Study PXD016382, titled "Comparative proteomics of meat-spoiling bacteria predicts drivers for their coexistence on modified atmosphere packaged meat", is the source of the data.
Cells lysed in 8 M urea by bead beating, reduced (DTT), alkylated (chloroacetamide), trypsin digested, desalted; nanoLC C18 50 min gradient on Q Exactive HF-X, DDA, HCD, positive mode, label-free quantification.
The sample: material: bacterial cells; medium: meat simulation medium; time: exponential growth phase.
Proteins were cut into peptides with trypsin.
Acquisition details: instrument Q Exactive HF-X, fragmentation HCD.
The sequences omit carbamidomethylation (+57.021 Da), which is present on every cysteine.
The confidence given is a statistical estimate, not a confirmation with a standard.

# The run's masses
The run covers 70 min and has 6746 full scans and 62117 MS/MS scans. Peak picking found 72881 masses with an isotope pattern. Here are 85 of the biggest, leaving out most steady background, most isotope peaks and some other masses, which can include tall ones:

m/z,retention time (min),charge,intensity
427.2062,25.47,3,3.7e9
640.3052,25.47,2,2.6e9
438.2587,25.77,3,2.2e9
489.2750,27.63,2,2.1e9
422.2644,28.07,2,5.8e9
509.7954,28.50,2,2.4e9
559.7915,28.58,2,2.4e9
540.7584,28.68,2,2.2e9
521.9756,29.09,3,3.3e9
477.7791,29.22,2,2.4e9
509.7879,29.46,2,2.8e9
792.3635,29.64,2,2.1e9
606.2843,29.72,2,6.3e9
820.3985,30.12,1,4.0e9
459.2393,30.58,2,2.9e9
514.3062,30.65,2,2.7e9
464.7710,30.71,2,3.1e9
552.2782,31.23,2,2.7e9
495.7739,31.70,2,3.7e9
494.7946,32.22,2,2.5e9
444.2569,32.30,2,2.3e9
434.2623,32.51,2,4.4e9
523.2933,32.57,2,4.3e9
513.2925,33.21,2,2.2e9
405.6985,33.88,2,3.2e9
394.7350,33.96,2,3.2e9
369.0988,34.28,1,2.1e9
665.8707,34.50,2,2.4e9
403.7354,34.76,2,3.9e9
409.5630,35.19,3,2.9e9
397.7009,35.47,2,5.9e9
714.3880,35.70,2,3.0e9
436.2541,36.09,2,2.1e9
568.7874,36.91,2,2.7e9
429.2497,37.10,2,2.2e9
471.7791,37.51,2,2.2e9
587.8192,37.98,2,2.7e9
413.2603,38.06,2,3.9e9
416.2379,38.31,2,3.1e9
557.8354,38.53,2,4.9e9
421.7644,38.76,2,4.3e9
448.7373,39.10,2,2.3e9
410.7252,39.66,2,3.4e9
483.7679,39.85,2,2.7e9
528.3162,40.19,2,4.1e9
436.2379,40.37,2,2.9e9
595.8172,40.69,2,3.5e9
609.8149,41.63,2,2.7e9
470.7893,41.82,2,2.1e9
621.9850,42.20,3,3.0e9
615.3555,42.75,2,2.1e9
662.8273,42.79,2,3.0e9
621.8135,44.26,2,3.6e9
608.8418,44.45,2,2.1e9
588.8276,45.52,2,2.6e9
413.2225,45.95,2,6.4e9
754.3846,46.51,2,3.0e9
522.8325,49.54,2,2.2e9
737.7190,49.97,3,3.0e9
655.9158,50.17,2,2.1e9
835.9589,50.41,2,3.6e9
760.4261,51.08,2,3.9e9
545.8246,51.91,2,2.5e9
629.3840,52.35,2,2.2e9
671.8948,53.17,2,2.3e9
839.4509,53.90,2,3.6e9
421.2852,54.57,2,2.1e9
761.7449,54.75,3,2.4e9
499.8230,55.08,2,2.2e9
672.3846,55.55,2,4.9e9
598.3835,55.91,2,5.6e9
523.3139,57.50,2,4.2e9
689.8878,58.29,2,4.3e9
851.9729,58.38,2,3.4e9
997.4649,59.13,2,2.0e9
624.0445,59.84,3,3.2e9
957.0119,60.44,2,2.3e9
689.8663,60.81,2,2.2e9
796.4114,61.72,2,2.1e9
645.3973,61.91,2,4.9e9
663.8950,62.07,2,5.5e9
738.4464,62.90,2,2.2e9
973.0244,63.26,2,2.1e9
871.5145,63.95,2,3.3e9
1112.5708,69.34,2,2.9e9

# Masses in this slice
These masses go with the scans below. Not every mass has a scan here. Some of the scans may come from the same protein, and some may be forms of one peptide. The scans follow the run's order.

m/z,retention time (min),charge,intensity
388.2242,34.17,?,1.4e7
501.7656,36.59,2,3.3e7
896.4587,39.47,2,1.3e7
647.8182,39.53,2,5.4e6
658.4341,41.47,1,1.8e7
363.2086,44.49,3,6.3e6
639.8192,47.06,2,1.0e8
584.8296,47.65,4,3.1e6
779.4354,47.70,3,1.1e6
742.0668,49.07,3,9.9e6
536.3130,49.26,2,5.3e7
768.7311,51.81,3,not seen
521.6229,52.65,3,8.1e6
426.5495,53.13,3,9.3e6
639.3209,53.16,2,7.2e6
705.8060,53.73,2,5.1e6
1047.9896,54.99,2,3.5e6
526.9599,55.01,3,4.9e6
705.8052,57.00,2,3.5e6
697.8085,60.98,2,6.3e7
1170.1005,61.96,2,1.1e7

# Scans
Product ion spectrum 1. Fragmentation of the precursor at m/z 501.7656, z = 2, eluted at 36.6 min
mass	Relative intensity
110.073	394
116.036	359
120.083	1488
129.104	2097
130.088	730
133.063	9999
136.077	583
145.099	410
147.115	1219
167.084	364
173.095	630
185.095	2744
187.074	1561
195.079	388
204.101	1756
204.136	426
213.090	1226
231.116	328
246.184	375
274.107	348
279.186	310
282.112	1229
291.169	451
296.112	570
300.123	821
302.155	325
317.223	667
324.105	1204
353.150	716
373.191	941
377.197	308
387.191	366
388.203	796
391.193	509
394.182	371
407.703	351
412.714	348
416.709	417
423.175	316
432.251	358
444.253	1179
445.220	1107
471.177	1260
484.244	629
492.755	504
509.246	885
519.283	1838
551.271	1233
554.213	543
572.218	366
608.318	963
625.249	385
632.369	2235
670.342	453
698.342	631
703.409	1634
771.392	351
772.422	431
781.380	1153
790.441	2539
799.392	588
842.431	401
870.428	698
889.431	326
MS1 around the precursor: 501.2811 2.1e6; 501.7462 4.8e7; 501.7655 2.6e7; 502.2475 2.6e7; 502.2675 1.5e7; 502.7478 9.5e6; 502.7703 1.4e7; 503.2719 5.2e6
Annotated peaks:
mz,ion
129.104,y1-H2O
130.088,y1-NH3
147.115,y1
185.095,a2
195.079,b2-H2O
213.090,b2
246.184,y2
274.107,int(SDA)
282.112,b3-H2O
300.123,b3
317.223,y3
353.150,b4-H2O
387.191,int(ALSD)
432.251,y4
444.253,y9²⁺
484.244,b5
492.755,precursor-H2O²⁺
519.283,y5
632.369,y6
703.409,y7
772.422,y8-H2O
790.441,y8
Proposed peptide: DPSALSDAVK (confident)

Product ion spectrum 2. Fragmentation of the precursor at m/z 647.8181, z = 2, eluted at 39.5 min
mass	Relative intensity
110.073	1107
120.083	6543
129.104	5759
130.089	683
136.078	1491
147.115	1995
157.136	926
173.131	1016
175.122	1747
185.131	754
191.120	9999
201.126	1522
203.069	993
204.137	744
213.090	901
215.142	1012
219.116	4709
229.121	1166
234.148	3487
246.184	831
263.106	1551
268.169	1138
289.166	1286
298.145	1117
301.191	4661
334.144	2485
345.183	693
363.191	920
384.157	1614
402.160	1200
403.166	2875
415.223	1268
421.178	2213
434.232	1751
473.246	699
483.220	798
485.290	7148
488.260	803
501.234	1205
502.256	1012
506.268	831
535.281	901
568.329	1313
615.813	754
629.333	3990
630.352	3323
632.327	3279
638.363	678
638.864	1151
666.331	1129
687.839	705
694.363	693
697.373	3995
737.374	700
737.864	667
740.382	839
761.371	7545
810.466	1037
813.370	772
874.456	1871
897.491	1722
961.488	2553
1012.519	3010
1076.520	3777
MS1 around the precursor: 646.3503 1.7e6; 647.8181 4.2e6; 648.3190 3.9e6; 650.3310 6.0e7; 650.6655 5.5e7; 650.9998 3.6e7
Annotated peaks:
mz,ion
120.083,immonium F
173.131,int(SI-CO)
175.122,y1
191.120,a2
201.126,int(SI)
203.069,int(DS)
219.116,b2
263.106,int(FD)
289.166,y2
334.144,b3
403.166,b4-H2O
421.178,b4
485.290,y4
568.329,y5-CH4SO
615.813,precursor-CH4SO²⁺
632.327,y5
697.373,y6-CH4SO
761.371,y6
874.456,y7
897.491,y8-CH4SO
961.488,y8
1012.519,y9-CH4SO
1076.520,y9
Proposed peptide: AFDSIEM[+15.9949]PVNR (confident)

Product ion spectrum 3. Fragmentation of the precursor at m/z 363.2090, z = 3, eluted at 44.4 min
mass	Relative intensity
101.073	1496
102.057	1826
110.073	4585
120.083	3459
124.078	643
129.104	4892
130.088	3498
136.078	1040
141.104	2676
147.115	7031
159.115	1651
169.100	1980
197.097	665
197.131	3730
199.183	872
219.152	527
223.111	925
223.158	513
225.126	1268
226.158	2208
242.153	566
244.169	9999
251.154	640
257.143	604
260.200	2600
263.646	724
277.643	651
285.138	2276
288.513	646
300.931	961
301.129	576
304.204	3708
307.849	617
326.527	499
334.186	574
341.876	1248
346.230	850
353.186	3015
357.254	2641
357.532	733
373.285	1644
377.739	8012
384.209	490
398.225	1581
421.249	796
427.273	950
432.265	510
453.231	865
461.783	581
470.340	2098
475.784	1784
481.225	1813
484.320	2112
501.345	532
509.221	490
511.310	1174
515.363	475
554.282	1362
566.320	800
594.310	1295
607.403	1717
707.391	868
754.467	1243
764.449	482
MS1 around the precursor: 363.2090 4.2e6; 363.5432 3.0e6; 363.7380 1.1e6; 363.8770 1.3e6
Annotated peaks:
mz,ion
110.073,immonium H
120.083,immonium F
129.104,y1-H2O
130.088,y1-NH3
147.115,y1
223.158,int(HI-CO)
226.158,y2-H2O
244.169,y2
251.154,int(HI)
257.143,int(FH-CO)
285.138,int(FH)
304.204,y5²⁺
341.876,precursor-CH4SO³⁺
357.254,y3
357.532,precursor-NH3³⁺
377.739,y6²⁺
384.209,int(VFH)
398.225,int(FHI)
427.273,y7²⁺
461.783,y8-H2O²⁺
470.340,y4
511.310,int(FHIL)
554.282,b5-CH4SO
607.403,y5
754.467,y6
Proposed peptide: M[+15.9949]SVFHILPK (confident)

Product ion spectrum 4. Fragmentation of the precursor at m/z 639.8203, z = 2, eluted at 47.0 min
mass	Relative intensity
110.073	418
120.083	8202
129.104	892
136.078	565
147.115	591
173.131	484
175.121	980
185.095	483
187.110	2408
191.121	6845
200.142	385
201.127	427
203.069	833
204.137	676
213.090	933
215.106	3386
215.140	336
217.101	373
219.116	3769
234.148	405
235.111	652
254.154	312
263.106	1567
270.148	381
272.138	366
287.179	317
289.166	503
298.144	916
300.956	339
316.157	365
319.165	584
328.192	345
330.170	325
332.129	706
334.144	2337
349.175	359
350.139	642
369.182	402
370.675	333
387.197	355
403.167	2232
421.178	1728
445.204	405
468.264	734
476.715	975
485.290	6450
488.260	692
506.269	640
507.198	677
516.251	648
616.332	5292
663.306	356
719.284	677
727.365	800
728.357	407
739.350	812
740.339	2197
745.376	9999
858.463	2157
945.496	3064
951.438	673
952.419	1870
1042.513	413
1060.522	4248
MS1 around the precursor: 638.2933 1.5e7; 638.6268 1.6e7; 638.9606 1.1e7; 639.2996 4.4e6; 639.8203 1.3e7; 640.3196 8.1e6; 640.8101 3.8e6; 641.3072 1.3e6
Compared with scan 2, the neutral mass is about 16.00 Da lighter. The peaks in common include that scan's b2, b3, b4, y1, y2 and y4. Moved by the same mass: scan 2's y5 to 616.332, y6 to 745.376, y7 to 858.463, y8 to 945.496, y9 to 1060.522.
Annotated peaks:
mz,ion
120.083,immonium F
173.131,int(SI-CO)
175.121,y1
191.121,a2
201.127,int(SI)
203.069,int(DS)
219.116,b2
235.111,int(FD-CO)
263.106,int(FD)
272.138,y2-NH3
289.166,y2
298.144,int(DSI-H2O)
316.157,int(DSI)
330.170,int(SIE)
332.129,int(FDS-H2O)
334.144,b3
350.139,int(FDS)
403.167,b4-H2O
421.178,b4
468.264,y4-NH3
485.290,y4
516.251,b5-H2O
616.332,y5
663.306,b6
727.365,y6-H2O
745.376,y6
858.463,y7
945.496,y8
1042.513,y9-H2O
1060.522,y9
Proposed peptide: AFDSIEMPVNR (confident)

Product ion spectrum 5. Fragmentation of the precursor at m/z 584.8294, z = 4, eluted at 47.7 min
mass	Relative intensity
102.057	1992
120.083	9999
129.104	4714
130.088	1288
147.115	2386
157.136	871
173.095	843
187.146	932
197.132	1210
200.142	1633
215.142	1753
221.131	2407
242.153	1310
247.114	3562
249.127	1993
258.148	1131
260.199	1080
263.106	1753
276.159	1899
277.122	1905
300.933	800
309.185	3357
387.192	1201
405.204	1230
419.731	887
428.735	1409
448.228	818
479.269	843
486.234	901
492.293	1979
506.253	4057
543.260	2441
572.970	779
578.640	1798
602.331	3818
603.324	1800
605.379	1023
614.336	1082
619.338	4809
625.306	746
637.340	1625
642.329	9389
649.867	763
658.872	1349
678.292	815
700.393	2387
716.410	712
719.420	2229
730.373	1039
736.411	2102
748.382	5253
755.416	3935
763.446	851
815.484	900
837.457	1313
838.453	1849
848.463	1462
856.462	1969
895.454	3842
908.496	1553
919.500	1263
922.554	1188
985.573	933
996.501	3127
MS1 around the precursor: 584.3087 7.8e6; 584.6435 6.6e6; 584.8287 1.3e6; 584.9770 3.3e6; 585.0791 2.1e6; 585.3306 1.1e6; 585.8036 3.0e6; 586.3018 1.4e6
Annotated peaks:
mz,ion
102.057,immonium E
129.104,y1-H2O
130.088,y1-NH3
147.115,y1
260.199,y2
492.293,y4
602.331,b11²⁺
605.379,y5
649.867,b12-H2O²⁺
658.872,b12²⁺
700.393,b13-H2O²⁺
719.420,y6
736.411,b14-NH3²⁺
848.463,y7
919.500,y8
Proposed peptide: KILETAPHSPELTAENLTMIK (probable)
Probably mixed in: KGANDGVLTFEITEEK/3 at m/z 584.31, with y2 276.159, y3 405.204, b5 486.234, y4 506.253, b6 543.260, y5 619.338, b7 642.329, y6 748.382, b8 755.416, b9 856.462, y7 895.454, y8 996.501

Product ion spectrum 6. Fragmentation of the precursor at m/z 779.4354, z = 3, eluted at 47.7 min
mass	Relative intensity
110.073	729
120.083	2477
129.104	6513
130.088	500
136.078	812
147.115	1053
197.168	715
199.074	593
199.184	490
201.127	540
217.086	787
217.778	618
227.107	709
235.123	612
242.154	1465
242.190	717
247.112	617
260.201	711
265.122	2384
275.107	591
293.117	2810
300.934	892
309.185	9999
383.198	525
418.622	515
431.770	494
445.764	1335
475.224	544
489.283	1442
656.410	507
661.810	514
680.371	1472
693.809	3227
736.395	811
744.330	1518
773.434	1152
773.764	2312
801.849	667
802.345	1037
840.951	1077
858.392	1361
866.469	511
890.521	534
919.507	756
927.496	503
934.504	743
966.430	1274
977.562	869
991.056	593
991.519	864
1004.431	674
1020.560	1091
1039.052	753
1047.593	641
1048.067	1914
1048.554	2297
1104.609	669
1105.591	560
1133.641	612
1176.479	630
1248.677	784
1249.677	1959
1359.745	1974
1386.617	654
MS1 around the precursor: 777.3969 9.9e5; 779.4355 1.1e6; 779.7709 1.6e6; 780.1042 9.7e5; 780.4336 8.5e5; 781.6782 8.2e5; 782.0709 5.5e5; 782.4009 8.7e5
The same neutral mass as scan 5, at another charge and at about the same time. The peaks in common include that scan's y1, y2 and y8.
Annotated peaks:
mz,ion
110.073,immonium H
129.104,y1-H2O
130.088,y1-NH3
147.115,y1
242.190,b2
260.201,y2
445.764,b8²⁺
489.283,b9²⁺
656.410,b6
680.371,y12²⁺
773.434,precursor-H2O³⁺
773.764,precursor-NH3³⁺
840.951,y15²⁺
866.469,b16²⁺
890.521,b8
919.507,y8
977.562,b9
991.519,y18²⁺
1020.560,y9
1039.052,b19²⁺
1048.067,y19²⁺
1104.609,y20²⁺
1133.641,y10
1359.745,y12
Proposed peptide: KILETAPHSPELTAENLTMIK (probable)

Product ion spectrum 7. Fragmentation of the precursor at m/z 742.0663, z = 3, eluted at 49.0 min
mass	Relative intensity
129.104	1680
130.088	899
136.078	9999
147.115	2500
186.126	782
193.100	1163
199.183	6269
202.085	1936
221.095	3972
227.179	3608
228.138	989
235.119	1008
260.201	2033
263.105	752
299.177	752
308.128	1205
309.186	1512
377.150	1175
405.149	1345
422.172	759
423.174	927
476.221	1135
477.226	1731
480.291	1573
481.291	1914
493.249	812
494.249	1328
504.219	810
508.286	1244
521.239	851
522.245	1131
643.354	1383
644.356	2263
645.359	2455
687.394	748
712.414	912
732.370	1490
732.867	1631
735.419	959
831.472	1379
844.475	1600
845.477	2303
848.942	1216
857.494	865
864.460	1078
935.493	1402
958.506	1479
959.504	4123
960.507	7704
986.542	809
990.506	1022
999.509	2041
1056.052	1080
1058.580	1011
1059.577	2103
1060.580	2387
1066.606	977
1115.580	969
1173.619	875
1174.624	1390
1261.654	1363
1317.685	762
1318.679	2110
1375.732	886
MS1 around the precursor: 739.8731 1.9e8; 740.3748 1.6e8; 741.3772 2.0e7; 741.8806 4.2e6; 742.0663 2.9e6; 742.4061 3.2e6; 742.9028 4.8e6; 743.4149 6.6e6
Annotated peaks:
mz,ion
129.104,y1-H2O
130.088,y1-NH3
147.115,y1
199.183,a2
227.179,b2
260.201,y2
476.221,int(NLTM[+15.9949])
508.286,y4
735.419,y6
848.942,y15²⁺
864.460,y7
935.493,y8
990.506,y18-H2O²⁺
999.509,y18²⁺
1056.052,y19²⁺
1261.654,y11-NH3
1375.732,y12
Proposed peptide: ILETAPHSPELTAENLTM[+15.9949]IK (confident)
Probably mixed in: LNAAEEAVQEAAIR/2 at m/z 742.90, with b2 228.138, b3 299.177, y8 857.494, y9 986.542, y10 1115.580

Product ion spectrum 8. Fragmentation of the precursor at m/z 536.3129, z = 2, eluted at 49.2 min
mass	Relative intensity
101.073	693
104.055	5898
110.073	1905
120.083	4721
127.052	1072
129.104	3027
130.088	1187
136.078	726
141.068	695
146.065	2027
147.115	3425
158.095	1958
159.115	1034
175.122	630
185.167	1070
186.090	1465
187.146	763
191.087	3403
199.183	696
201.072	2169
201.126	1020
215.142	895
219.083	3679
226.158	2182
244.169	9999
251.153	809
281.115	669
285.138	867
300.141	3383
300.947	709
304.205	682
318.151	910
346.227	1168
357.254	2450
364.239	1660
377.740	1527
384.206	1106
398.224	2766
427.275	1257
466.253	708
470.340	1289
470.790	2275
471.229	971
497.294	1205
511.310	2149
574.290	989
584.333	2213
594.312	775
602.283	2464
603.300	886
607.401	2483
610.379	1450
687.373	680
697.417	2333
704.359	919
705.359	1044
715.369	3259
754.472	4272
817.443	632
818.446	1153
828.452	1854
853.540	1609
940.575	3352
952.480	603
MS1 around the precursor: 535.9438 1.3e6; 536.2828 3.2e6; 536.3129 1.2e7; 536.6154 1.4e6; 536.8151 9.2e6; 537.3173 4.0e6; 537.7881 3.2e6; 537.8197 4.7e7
Compared with scan 3, the neutral mass is about 15.99 Da lighter. Recurring here: that scan's y2, y3, y4, y5, y5²⁺, y6, y6²⁺ and y7²⁺.
Annotated peaks:
mz,ion
104.055,immonium M
110.073,immonium H
120.083,immonium F
129.104,y1-H2O
130.088,y1-NH3
147.115,y1
191.087,a2
201.072,b2-H2O
219.083,b2
226.158,y2-H2O
244.169,y2
251.153,int(HI)
285.138,int(FH)
300.141,b3-H2O
304.205,y5²⁺
318.151,b3
357.254,y3
364.239,int(HIL)
377.740,y6²⁺
384.206,int(VFH)
398.224,int(FHI)
427.275,y7²⁺
470.340,y4
470.790,y8²⁺
497.294,int(VFHI)
511.310,int(FHIL)
574.290,a5
602.283,b5
607.401,y5
687.373,a6
715.369,b6
754.472,y6
828.452,b7
853.540,y7
940.575,y8
Proposed peptide: MSVFHILPK (confident)

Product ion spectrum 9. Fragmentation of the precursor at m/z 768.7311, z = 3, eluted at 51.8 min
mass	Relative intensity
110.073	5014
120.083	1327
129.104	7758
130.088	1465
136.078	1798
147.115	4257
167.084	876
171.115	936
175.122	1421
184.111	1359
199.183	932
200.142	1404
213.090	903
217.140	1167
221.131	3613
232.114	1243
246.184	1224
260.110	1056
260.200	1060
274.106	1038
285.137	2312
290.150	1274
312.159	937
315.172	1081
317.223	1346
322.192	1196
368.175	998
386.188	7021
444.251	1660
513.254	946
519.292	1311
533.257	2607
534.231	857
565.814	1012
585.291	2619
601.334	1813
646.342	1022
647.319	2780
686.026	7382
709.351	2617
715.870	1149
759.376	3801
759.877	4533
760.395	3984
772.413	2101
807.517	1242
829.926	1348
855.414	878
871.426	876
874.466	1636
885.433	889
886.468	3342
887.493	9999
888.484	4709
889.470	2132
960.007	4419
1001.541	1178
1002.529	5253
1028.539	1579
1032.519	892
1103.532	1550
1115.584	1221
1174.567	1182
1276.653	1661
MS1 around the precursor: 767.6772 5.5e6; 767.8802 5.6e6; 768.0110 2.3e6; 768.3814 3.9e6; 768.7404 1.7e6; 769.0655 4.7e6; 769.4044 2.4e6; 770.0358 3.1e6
Against scan 1, the neutral mass is about 1301.65 Da heavier. Recurring here: scan 1's y1, y2, y3 and y9²⁺.
Annotated peaks:
mz,ion
110.073,immonium H
120.083,immonium F
129.104,y1-H2O
130.088,y1-NH3
147.115,y1
171.115,int(IG)
200.142,int(AK)
213.090,int(DP)
221.131,a2
246.184,y2
274.106,int(SDA)
285.137,int(FH)
315.172,int(DAK)
317.223,y3
368.175,b3-H2O
386.188,b3
444.251,y9²⁺
513.254,int(HFID)
533.257,b4
565.814,y11²⁺
601.334,y12²⁺
646.342,b5
686.026,y20³⁺
709.351,b13²⁺
715.870,y15²⁺
772.413,y16²⁺
829.926,y17²⁺
886.468,y18²⁺
887.493,y9
960.007,y19²⁺
1002.529,y10
1028.539,y20²⁺
1103.532,b10
1174.567,b11
Proposed peptide: TFHFIDIGGDAKDPSALSDAVK (confident)

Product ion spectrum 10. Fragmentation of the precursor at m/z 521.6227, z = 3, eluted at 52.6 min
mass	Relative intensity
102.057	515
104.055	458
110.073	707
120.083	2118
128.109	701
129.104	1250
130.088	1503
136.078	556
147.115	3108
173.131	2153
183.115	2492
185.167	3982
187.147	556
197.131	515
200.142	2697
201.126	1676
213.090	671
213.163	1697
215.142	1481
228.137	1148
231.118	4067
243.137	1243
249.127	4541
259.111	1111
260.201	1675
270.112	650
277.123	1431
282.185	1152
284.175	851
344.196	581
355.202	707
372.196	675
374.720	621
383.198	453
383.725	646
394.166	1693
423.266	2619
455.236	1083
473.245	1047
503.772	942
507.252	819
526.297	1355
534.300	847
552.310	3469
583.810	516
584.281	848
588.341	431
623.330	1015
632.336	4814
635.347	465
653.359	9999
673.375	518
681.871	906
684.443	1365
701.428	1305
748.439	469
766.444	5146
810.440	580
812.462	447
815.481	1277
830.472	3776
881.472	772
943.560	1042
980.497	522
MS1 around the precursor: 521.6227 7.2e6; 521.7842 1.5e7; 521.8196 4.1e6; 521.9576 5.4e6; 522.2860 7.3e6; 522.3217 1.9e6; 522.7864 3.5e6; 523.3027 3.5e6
Annotated peaks:
mz,ion
102.057,immonium E
110.073,immonium H
120.083,immonium F
129.104,y1-H2O
130.088,y1-NH3
147.115,y1
173.131,a2
183.115,b2-H2O
201.126,b2
270.112,int(PDG)
282.185,b3-H2O
284.175,y2
383.198,int(PDGI)
583.810,y10²⁺
623.330,y11-H2O²⁺
632.336,y11²⁺
673.375,y5
681.871,y12²⁺
810.440,y6
881.472,y7
Proposed peptide: VTVPDGIAHFLEHK (confident)
Probably mixed in: EFLTEYLK/2 at m/z 521.78, with y2 260.201, b2 277.123, y3 423.266, y4 552.310, y5 653.359, y6 766.444

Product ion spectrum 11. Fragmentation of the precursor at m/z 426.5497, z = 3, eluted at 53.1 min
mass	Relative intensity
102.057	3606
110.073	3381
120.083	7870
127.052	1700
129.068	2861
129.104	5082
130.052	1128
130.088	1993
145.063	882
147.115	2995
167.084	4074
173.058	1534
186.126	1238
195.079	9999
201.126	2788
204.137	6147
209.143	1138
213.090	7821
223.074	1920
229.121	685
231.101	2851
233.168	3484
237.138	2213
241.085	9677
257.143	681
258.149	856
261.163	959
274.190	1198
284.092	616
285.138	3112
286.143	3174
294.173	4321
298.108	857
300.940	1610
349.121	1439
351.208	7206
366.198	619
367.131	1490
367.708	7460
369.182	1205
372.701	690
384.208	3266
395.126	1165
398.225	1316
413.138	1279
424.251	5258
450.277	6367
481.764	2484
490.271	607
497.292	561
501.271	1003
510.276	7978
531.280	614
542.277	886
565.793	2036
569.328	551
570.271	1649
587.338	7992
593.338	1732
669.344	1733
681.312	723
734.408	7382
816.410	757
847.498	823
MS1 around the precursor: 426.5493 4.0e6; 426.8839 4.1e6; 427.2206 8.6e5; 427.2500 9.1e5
Annotated peaks:
mz,ion
102.057,a1
110.073,immonium H
120.083,immonium F
129.104,y1-H2O
130.088,y1-NH3
145.063,int(GD-CO)
147.115,y1
173.058,int(GD)
186.126,y2-H2O
201.126,int(DI-CO)
204.137,y2
209.143,int(HV-CO)
229.121,int(DI)
231.101,a2
233.168,int(IF-CO)
237.138,int(HV)
241.085,b2-H2O
257.143,int(FH-CO)
261.163,int(IF)
285.138,int(FH)
286.143,int(GDI)
294.173,y5²⁺
298.108,b3-H2O
351.208,y3
367.708,y6²⁺
384.208,int(FHV)
398.225,int(IFH)
413.138,b4-H2O
424.251,y7²⁺
450.277,y4
481.764,y8²⁺
497.292,int(IFHV)
501.271,y9-H2O²⁺
510.276,y9²⁺
531.280,int(FHVF)
565.793,y10-H2O²⁺
587.338,y5
734.408,y6
847.498,y7
Proposed peptide: EEGDIFHVFGK (confident)

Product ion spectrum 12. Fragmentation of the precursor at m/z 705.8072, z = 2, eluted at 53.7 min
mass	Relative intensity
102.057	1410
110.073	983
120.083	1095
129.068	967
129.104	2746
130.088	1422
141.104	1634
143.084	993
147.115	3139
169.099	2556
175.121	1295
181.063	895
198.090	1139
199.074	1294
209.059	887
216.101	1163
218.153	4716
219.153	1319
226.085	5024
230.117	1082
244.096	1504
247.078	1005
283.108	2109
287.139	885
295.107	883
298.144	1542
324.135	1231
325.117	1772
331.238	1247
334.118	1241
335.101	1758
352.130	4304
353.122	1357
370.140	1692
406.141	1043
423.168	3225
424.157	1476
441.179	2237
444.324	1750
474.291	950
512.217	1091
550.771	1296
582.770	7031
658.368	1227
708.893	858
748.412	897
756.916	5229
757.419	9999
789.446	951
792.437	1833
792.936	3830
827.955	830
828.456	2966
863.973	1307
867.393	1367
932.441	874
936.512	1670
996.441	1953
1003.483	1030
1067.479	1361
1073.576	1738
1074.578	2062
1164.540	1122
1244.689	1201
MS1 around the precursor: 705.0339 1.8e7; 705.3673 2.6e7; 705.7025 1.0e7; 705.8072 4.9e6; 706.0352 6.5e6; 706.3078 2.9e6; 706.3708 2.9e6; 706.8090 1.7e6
Annotated peaks:
mz,ion
102.057,immonium E
175.121,y1
247.078,b2
474.291,y3
550.771,y9-CH4SO²⁺
582.770,y9²⁺
867.393,y6
932.441,y7-CH4SO
996.441,y7
1003.483,y8-CH4SO
1067.479,y8
1164.540,y9
Proposed peptide: MDPAEMM[+15.9949]DWIR (possible) or MDPAEM[+15.9949]MDWIR (possible)
Probably mixed in: ENGSAAAPTAGLHFTEDLLAK/3 at m/z 705.04, with y1 147.115, y2 218.153, b2 244.096, y3 331.238, y4 444.324, y7 789.446, y8 936.512, y9 1073.576

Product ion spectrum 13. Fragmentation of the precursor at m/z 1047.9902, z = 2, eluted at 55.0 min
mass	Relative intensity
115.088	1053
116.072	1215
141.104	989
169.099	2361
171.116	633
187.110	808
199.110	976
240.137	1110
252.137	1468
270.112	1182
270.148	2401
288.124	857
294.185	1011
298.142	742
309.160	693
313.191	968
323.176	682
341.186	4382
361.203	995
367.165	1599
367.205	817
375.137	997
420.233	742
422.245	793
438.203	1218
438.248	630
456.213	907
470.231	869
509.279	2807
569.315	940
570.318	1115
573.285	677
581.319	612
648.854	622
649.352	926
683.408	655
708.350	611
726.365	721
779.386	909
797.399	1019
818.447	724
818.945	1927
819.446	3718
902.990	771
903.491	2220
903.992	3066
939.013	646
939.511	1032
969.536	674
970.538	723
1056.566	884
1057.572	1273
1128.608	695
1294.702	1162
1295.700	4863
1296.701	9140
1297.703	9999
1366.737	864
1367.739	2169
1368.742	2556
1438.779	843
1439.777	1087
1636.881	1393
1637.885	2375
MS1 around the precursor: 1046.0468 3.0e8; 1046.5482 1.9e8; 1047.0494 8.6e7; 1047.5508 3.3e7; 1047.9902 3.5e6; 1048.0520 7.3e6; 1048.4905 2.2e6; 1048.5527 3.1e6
Annotated peaks:
mz,ion
171.116,b2
361.203,y2
573.285,y4
Proposed peptide: GIIAQEIQM[+15.9949]YDDEPDWR (possible)

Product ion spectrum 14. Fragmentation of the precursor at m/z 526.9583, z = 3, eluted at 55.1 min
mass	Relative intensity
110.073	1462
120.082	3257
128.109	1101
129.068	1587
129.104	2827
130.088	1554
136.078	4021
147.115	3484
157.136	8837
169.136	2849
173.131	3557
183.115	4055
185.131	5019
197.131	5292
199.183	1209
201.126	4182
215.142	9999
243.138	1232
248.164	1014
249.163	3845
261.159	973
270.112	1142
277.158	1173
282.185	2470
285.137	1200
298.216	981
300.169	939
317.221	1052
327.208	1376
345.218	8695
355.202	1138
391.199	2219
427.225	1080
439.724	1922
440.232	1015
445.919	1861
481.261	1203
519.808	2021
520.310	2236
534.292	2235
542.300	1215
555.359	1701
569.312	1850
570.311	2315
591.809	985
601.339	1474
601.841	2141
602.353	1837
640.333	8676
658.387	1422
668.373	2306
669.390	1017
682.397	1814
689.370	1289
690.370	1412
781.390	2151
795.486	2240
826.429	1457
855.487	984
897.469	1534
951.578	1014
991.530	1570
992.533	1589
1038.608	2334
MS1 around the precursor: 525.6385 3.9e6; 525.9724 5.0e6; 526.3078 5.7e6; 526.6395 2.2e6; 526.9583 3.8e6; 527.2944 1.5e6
Compared with scan 10, the neutral mass is about 16.01 Da heavier. The peaks in common include scan 10's b2 and y1. Moved by the same mass, divided by the ion's charge: scan 10's y5 to 689.370, y6 to 826.429, y7 to 897.469, y10²⁺ to 591.809.
Annotated peaks:
mz,ion
110.073,immonium H
120.082,immonium F
129.104,y1-H2O
130.088,y1-NH3
147.115,y1
173.131,a2
183.115,b2-H2O
201.126,b2
270.112,int(PDG)
282.185,b3-H2O
300.169,y2
427.225,y11³⁺
440.232,y7-H2O²⁺
534.292,y9²⁺
542.300,y4
591.809,y10²⁺
689.370,y5
826.429,y6
897.469,y7
992.533,y8-H2O
Proposed peptide: VTVPDGIAHFLEH[+15.9949]K (probable)

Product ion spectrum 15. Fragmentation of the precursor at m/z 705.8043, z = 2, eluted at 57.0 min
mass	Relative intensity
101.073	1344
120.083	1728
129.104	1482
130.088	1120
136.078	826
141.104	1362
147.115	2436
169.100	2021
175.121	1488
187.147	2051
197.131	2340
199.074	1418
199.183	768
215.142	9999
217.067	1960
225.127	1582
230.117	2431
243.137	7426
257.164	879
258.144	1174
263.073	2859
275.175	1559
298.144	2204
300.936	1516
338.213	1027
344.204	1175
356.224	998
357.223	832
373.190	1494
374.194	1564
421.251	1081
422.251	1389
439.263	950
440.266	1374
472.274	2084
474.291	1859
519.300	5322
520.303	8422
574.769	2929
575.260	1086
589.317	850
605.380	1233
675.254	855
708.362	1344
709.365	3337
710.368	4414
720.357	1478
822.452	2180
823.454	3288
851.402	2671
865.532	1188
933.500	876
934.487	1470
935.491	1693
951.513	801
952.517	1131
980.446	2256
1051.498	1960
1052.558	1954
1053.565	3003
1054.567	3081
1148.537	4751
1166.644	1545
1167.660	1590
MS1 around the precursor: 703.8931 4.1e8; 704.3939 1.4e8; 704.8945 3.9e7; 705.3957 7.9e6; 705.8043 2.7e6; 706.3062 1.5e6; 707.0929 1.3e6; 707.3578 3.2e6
Annotated peaks:
mz,ion
175.121,y1
199.074,b2-CH4SO
263.073,b2
474.291,y3
574.769,y9²⁺
589.317,y4
720.357,y5
851.402,y6
980.446,y7
1148.537,y9
Proposed peptide: M[+15.9949]DPAEMMDWIR (confident)

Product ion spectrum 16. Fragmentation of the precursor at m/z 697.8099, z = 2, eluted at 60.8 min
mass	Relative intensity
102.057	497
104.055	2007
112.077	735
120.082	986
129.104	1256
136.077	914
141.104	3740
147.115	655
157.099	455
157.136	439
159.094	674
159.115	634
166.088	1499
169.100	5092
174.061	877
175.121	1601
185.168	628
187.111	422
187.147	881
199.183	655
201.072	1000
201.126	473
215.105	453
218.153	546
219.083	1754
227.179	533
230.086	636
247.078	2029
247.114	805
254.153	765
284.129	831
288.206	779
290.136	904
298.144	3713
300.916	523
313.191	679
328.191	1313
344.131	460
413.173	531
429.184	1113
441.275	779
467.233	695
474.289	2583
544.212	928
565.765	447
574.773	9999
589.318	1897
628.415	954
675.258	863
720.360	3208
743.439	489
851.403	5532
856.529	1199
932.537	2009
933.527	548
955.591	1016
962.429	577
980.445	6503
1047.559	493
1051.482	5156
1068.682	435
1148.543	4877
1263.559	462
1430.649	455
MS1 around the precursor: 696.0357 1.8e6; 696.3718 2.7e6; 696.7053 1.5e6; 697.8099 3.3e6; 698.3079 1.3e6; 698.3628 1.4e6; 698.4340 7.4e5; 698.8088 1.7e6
Against scan 15, this peptide measures about 15.99 Da lighter. Shared peaks include that scan's y1, y3, y4, y5, y6, y7, y9 and y9²⁺. Moved by the same mass: scan 15's b2 to 247.078.
Annotated peaks:
mz,ion
102.057,immonium E
104.055,immonium M
141.104,int(PA-CO)
159.094,immonium W
169.100,int(PA)
175.121,y1
219.083,a2
247.078,b2
284.129,int(DPA)
288.206,y2
298.144,int(PAE)
344.131,b3
413.173,int(DPAE)
429.184,int(PAEM)
474.289,y3
544.212,b5
565.765,y9-H2O²⁺
574.773,y9²⁺
589.318,y4
675.258,b6
720.360,y5
851.403,y6
962.429,y7-H2O
980.445,y7
1051.482,y8
1148.543,y9
1263.559,y10
Proposed peptide: MDPAEMMDWIR (confident)

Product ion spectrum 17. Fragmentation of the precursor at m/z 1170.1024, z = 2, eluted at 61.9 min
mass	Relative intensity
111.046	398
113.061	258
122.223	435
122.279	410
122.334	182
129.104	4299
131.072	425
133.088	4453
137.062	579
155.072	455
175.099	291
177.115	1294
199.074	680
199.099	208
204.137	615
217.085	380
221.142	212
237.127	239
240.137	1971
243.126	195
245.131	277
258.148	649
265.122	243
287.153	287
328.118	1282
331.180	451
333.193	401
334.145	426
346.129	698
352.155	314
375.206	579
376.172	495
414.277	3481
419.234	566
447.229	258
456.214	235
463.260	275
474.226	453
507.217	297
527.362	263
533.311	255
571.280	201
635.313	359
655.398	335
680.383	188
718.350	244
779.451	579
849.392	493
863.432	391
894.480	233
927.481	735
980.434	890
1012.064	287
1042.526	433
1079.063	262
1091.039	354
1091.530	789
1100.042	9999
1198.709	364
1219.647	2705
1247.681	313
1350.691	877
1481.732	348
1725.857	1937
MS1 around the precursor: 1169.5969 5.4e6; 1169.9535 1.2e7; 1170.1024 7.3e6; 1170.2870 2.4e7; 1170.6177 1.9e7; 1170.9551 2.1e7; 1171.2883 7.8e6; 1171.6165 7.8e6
Annotated peaks:
mz,ion
129.104,y1-H2O
204.137,y2
237.127,a2
265.122,b2
334.145,b3-H2O
352.155,b3
414.277,y4
447.229,b4-H2O
527.362,y5
1247.681,y12
Proposed peptide: TYSLFTTNYGSIDNSFIPLGK via the M+1 peak (probable)

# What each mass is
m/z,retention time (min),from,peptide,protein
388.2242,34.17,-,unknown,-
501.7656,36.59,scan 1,DPSALSDAVK,Peptidase M16 (A0A2R8A1J8)
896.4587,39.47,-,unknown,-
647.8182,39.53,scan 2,AFDSIEM[+15.9949]PVNR,Peptidase M16 (A0A2R8A1J8)
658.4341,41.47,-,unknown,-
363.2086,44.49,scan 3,M[+15.9949]SVFHILPK,Peptidase M16 (A0A2R8A1J8)
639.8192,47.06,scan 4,AFDSIEMPVNR,Peptidase M16 (A0A2R8A1J8)
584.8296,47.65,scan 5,KILETAPHSPELTAENLTMIK,Peptidase M16 (A0A2R8A1J8)
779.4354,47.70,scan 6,KILETAPHSPELTAENLTMIK,Peptidase M16 (A0A2R8A1J8)
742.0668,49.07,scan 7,ILETAPHSPELTAENLTM[+15.9949]IK,Peptidase M16 (A0A2R8A1J8)
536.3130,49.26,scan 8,MSVFHILPK,Peptidase M16 (A0A2R8A1J8)
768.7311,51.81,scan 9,TFHFIDIGGDAKDPSALSDAVK,Peptidase M16 (A0A2R8A1J8)
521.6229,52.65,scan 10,VTVPDGIAHFLEHK,Peptidase M16 (A0A2R8A1J8)
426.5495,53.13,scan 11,EEGDIFHVFGK,Peptidase M16 (A0A2R8A1J8)
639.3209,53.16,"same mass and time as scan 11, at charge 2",EEGDIFHVFGK,Peptidase M16 (A0A2R8A1J8)
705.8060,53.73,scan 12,MDPAEMM[+15.9949]DWIR (site uncertain),Peptidase M16 (A0A2R8A1J8)
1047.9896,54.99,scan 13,GIIAQEIQM[+15.9949]YDDEPDWR (uncertain),"Peptidase M16 (A0A2R8A1J8), if the peptide is right"
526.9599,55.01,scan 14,VTVPDGIAHFLEH[+15.9949]K,Peptidase M16 (A0A2R8A1J8)
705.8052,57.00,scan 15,M[+15.9949]DPAEMMDWIR,Peptidase M16 (A0A2R8A1J8)
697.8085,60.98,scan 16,MDPAEMMDWIR,Peptidase M16 (A0A2R8A1J8)
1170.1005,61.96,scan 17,TYSLFTTNYGSIDNSFIPLGK via the M+1 peak,Peptidase M16 (A0A2R8A1J8)

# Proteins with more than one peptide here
- Scans 1, 2, 3, 4, 5, 6, 7, 8, 9, 10, 11, 12, 14, 15, 16 and 17: 10 peptides of Peptidase M16 (CKN69_12490, A0A2R8A1J8). These scans cover residues 35-55, 59-72, 77-87, 208-218, 246-256, 319-361 and 420-428 of its 433 residues. Scan 13 may belong here too.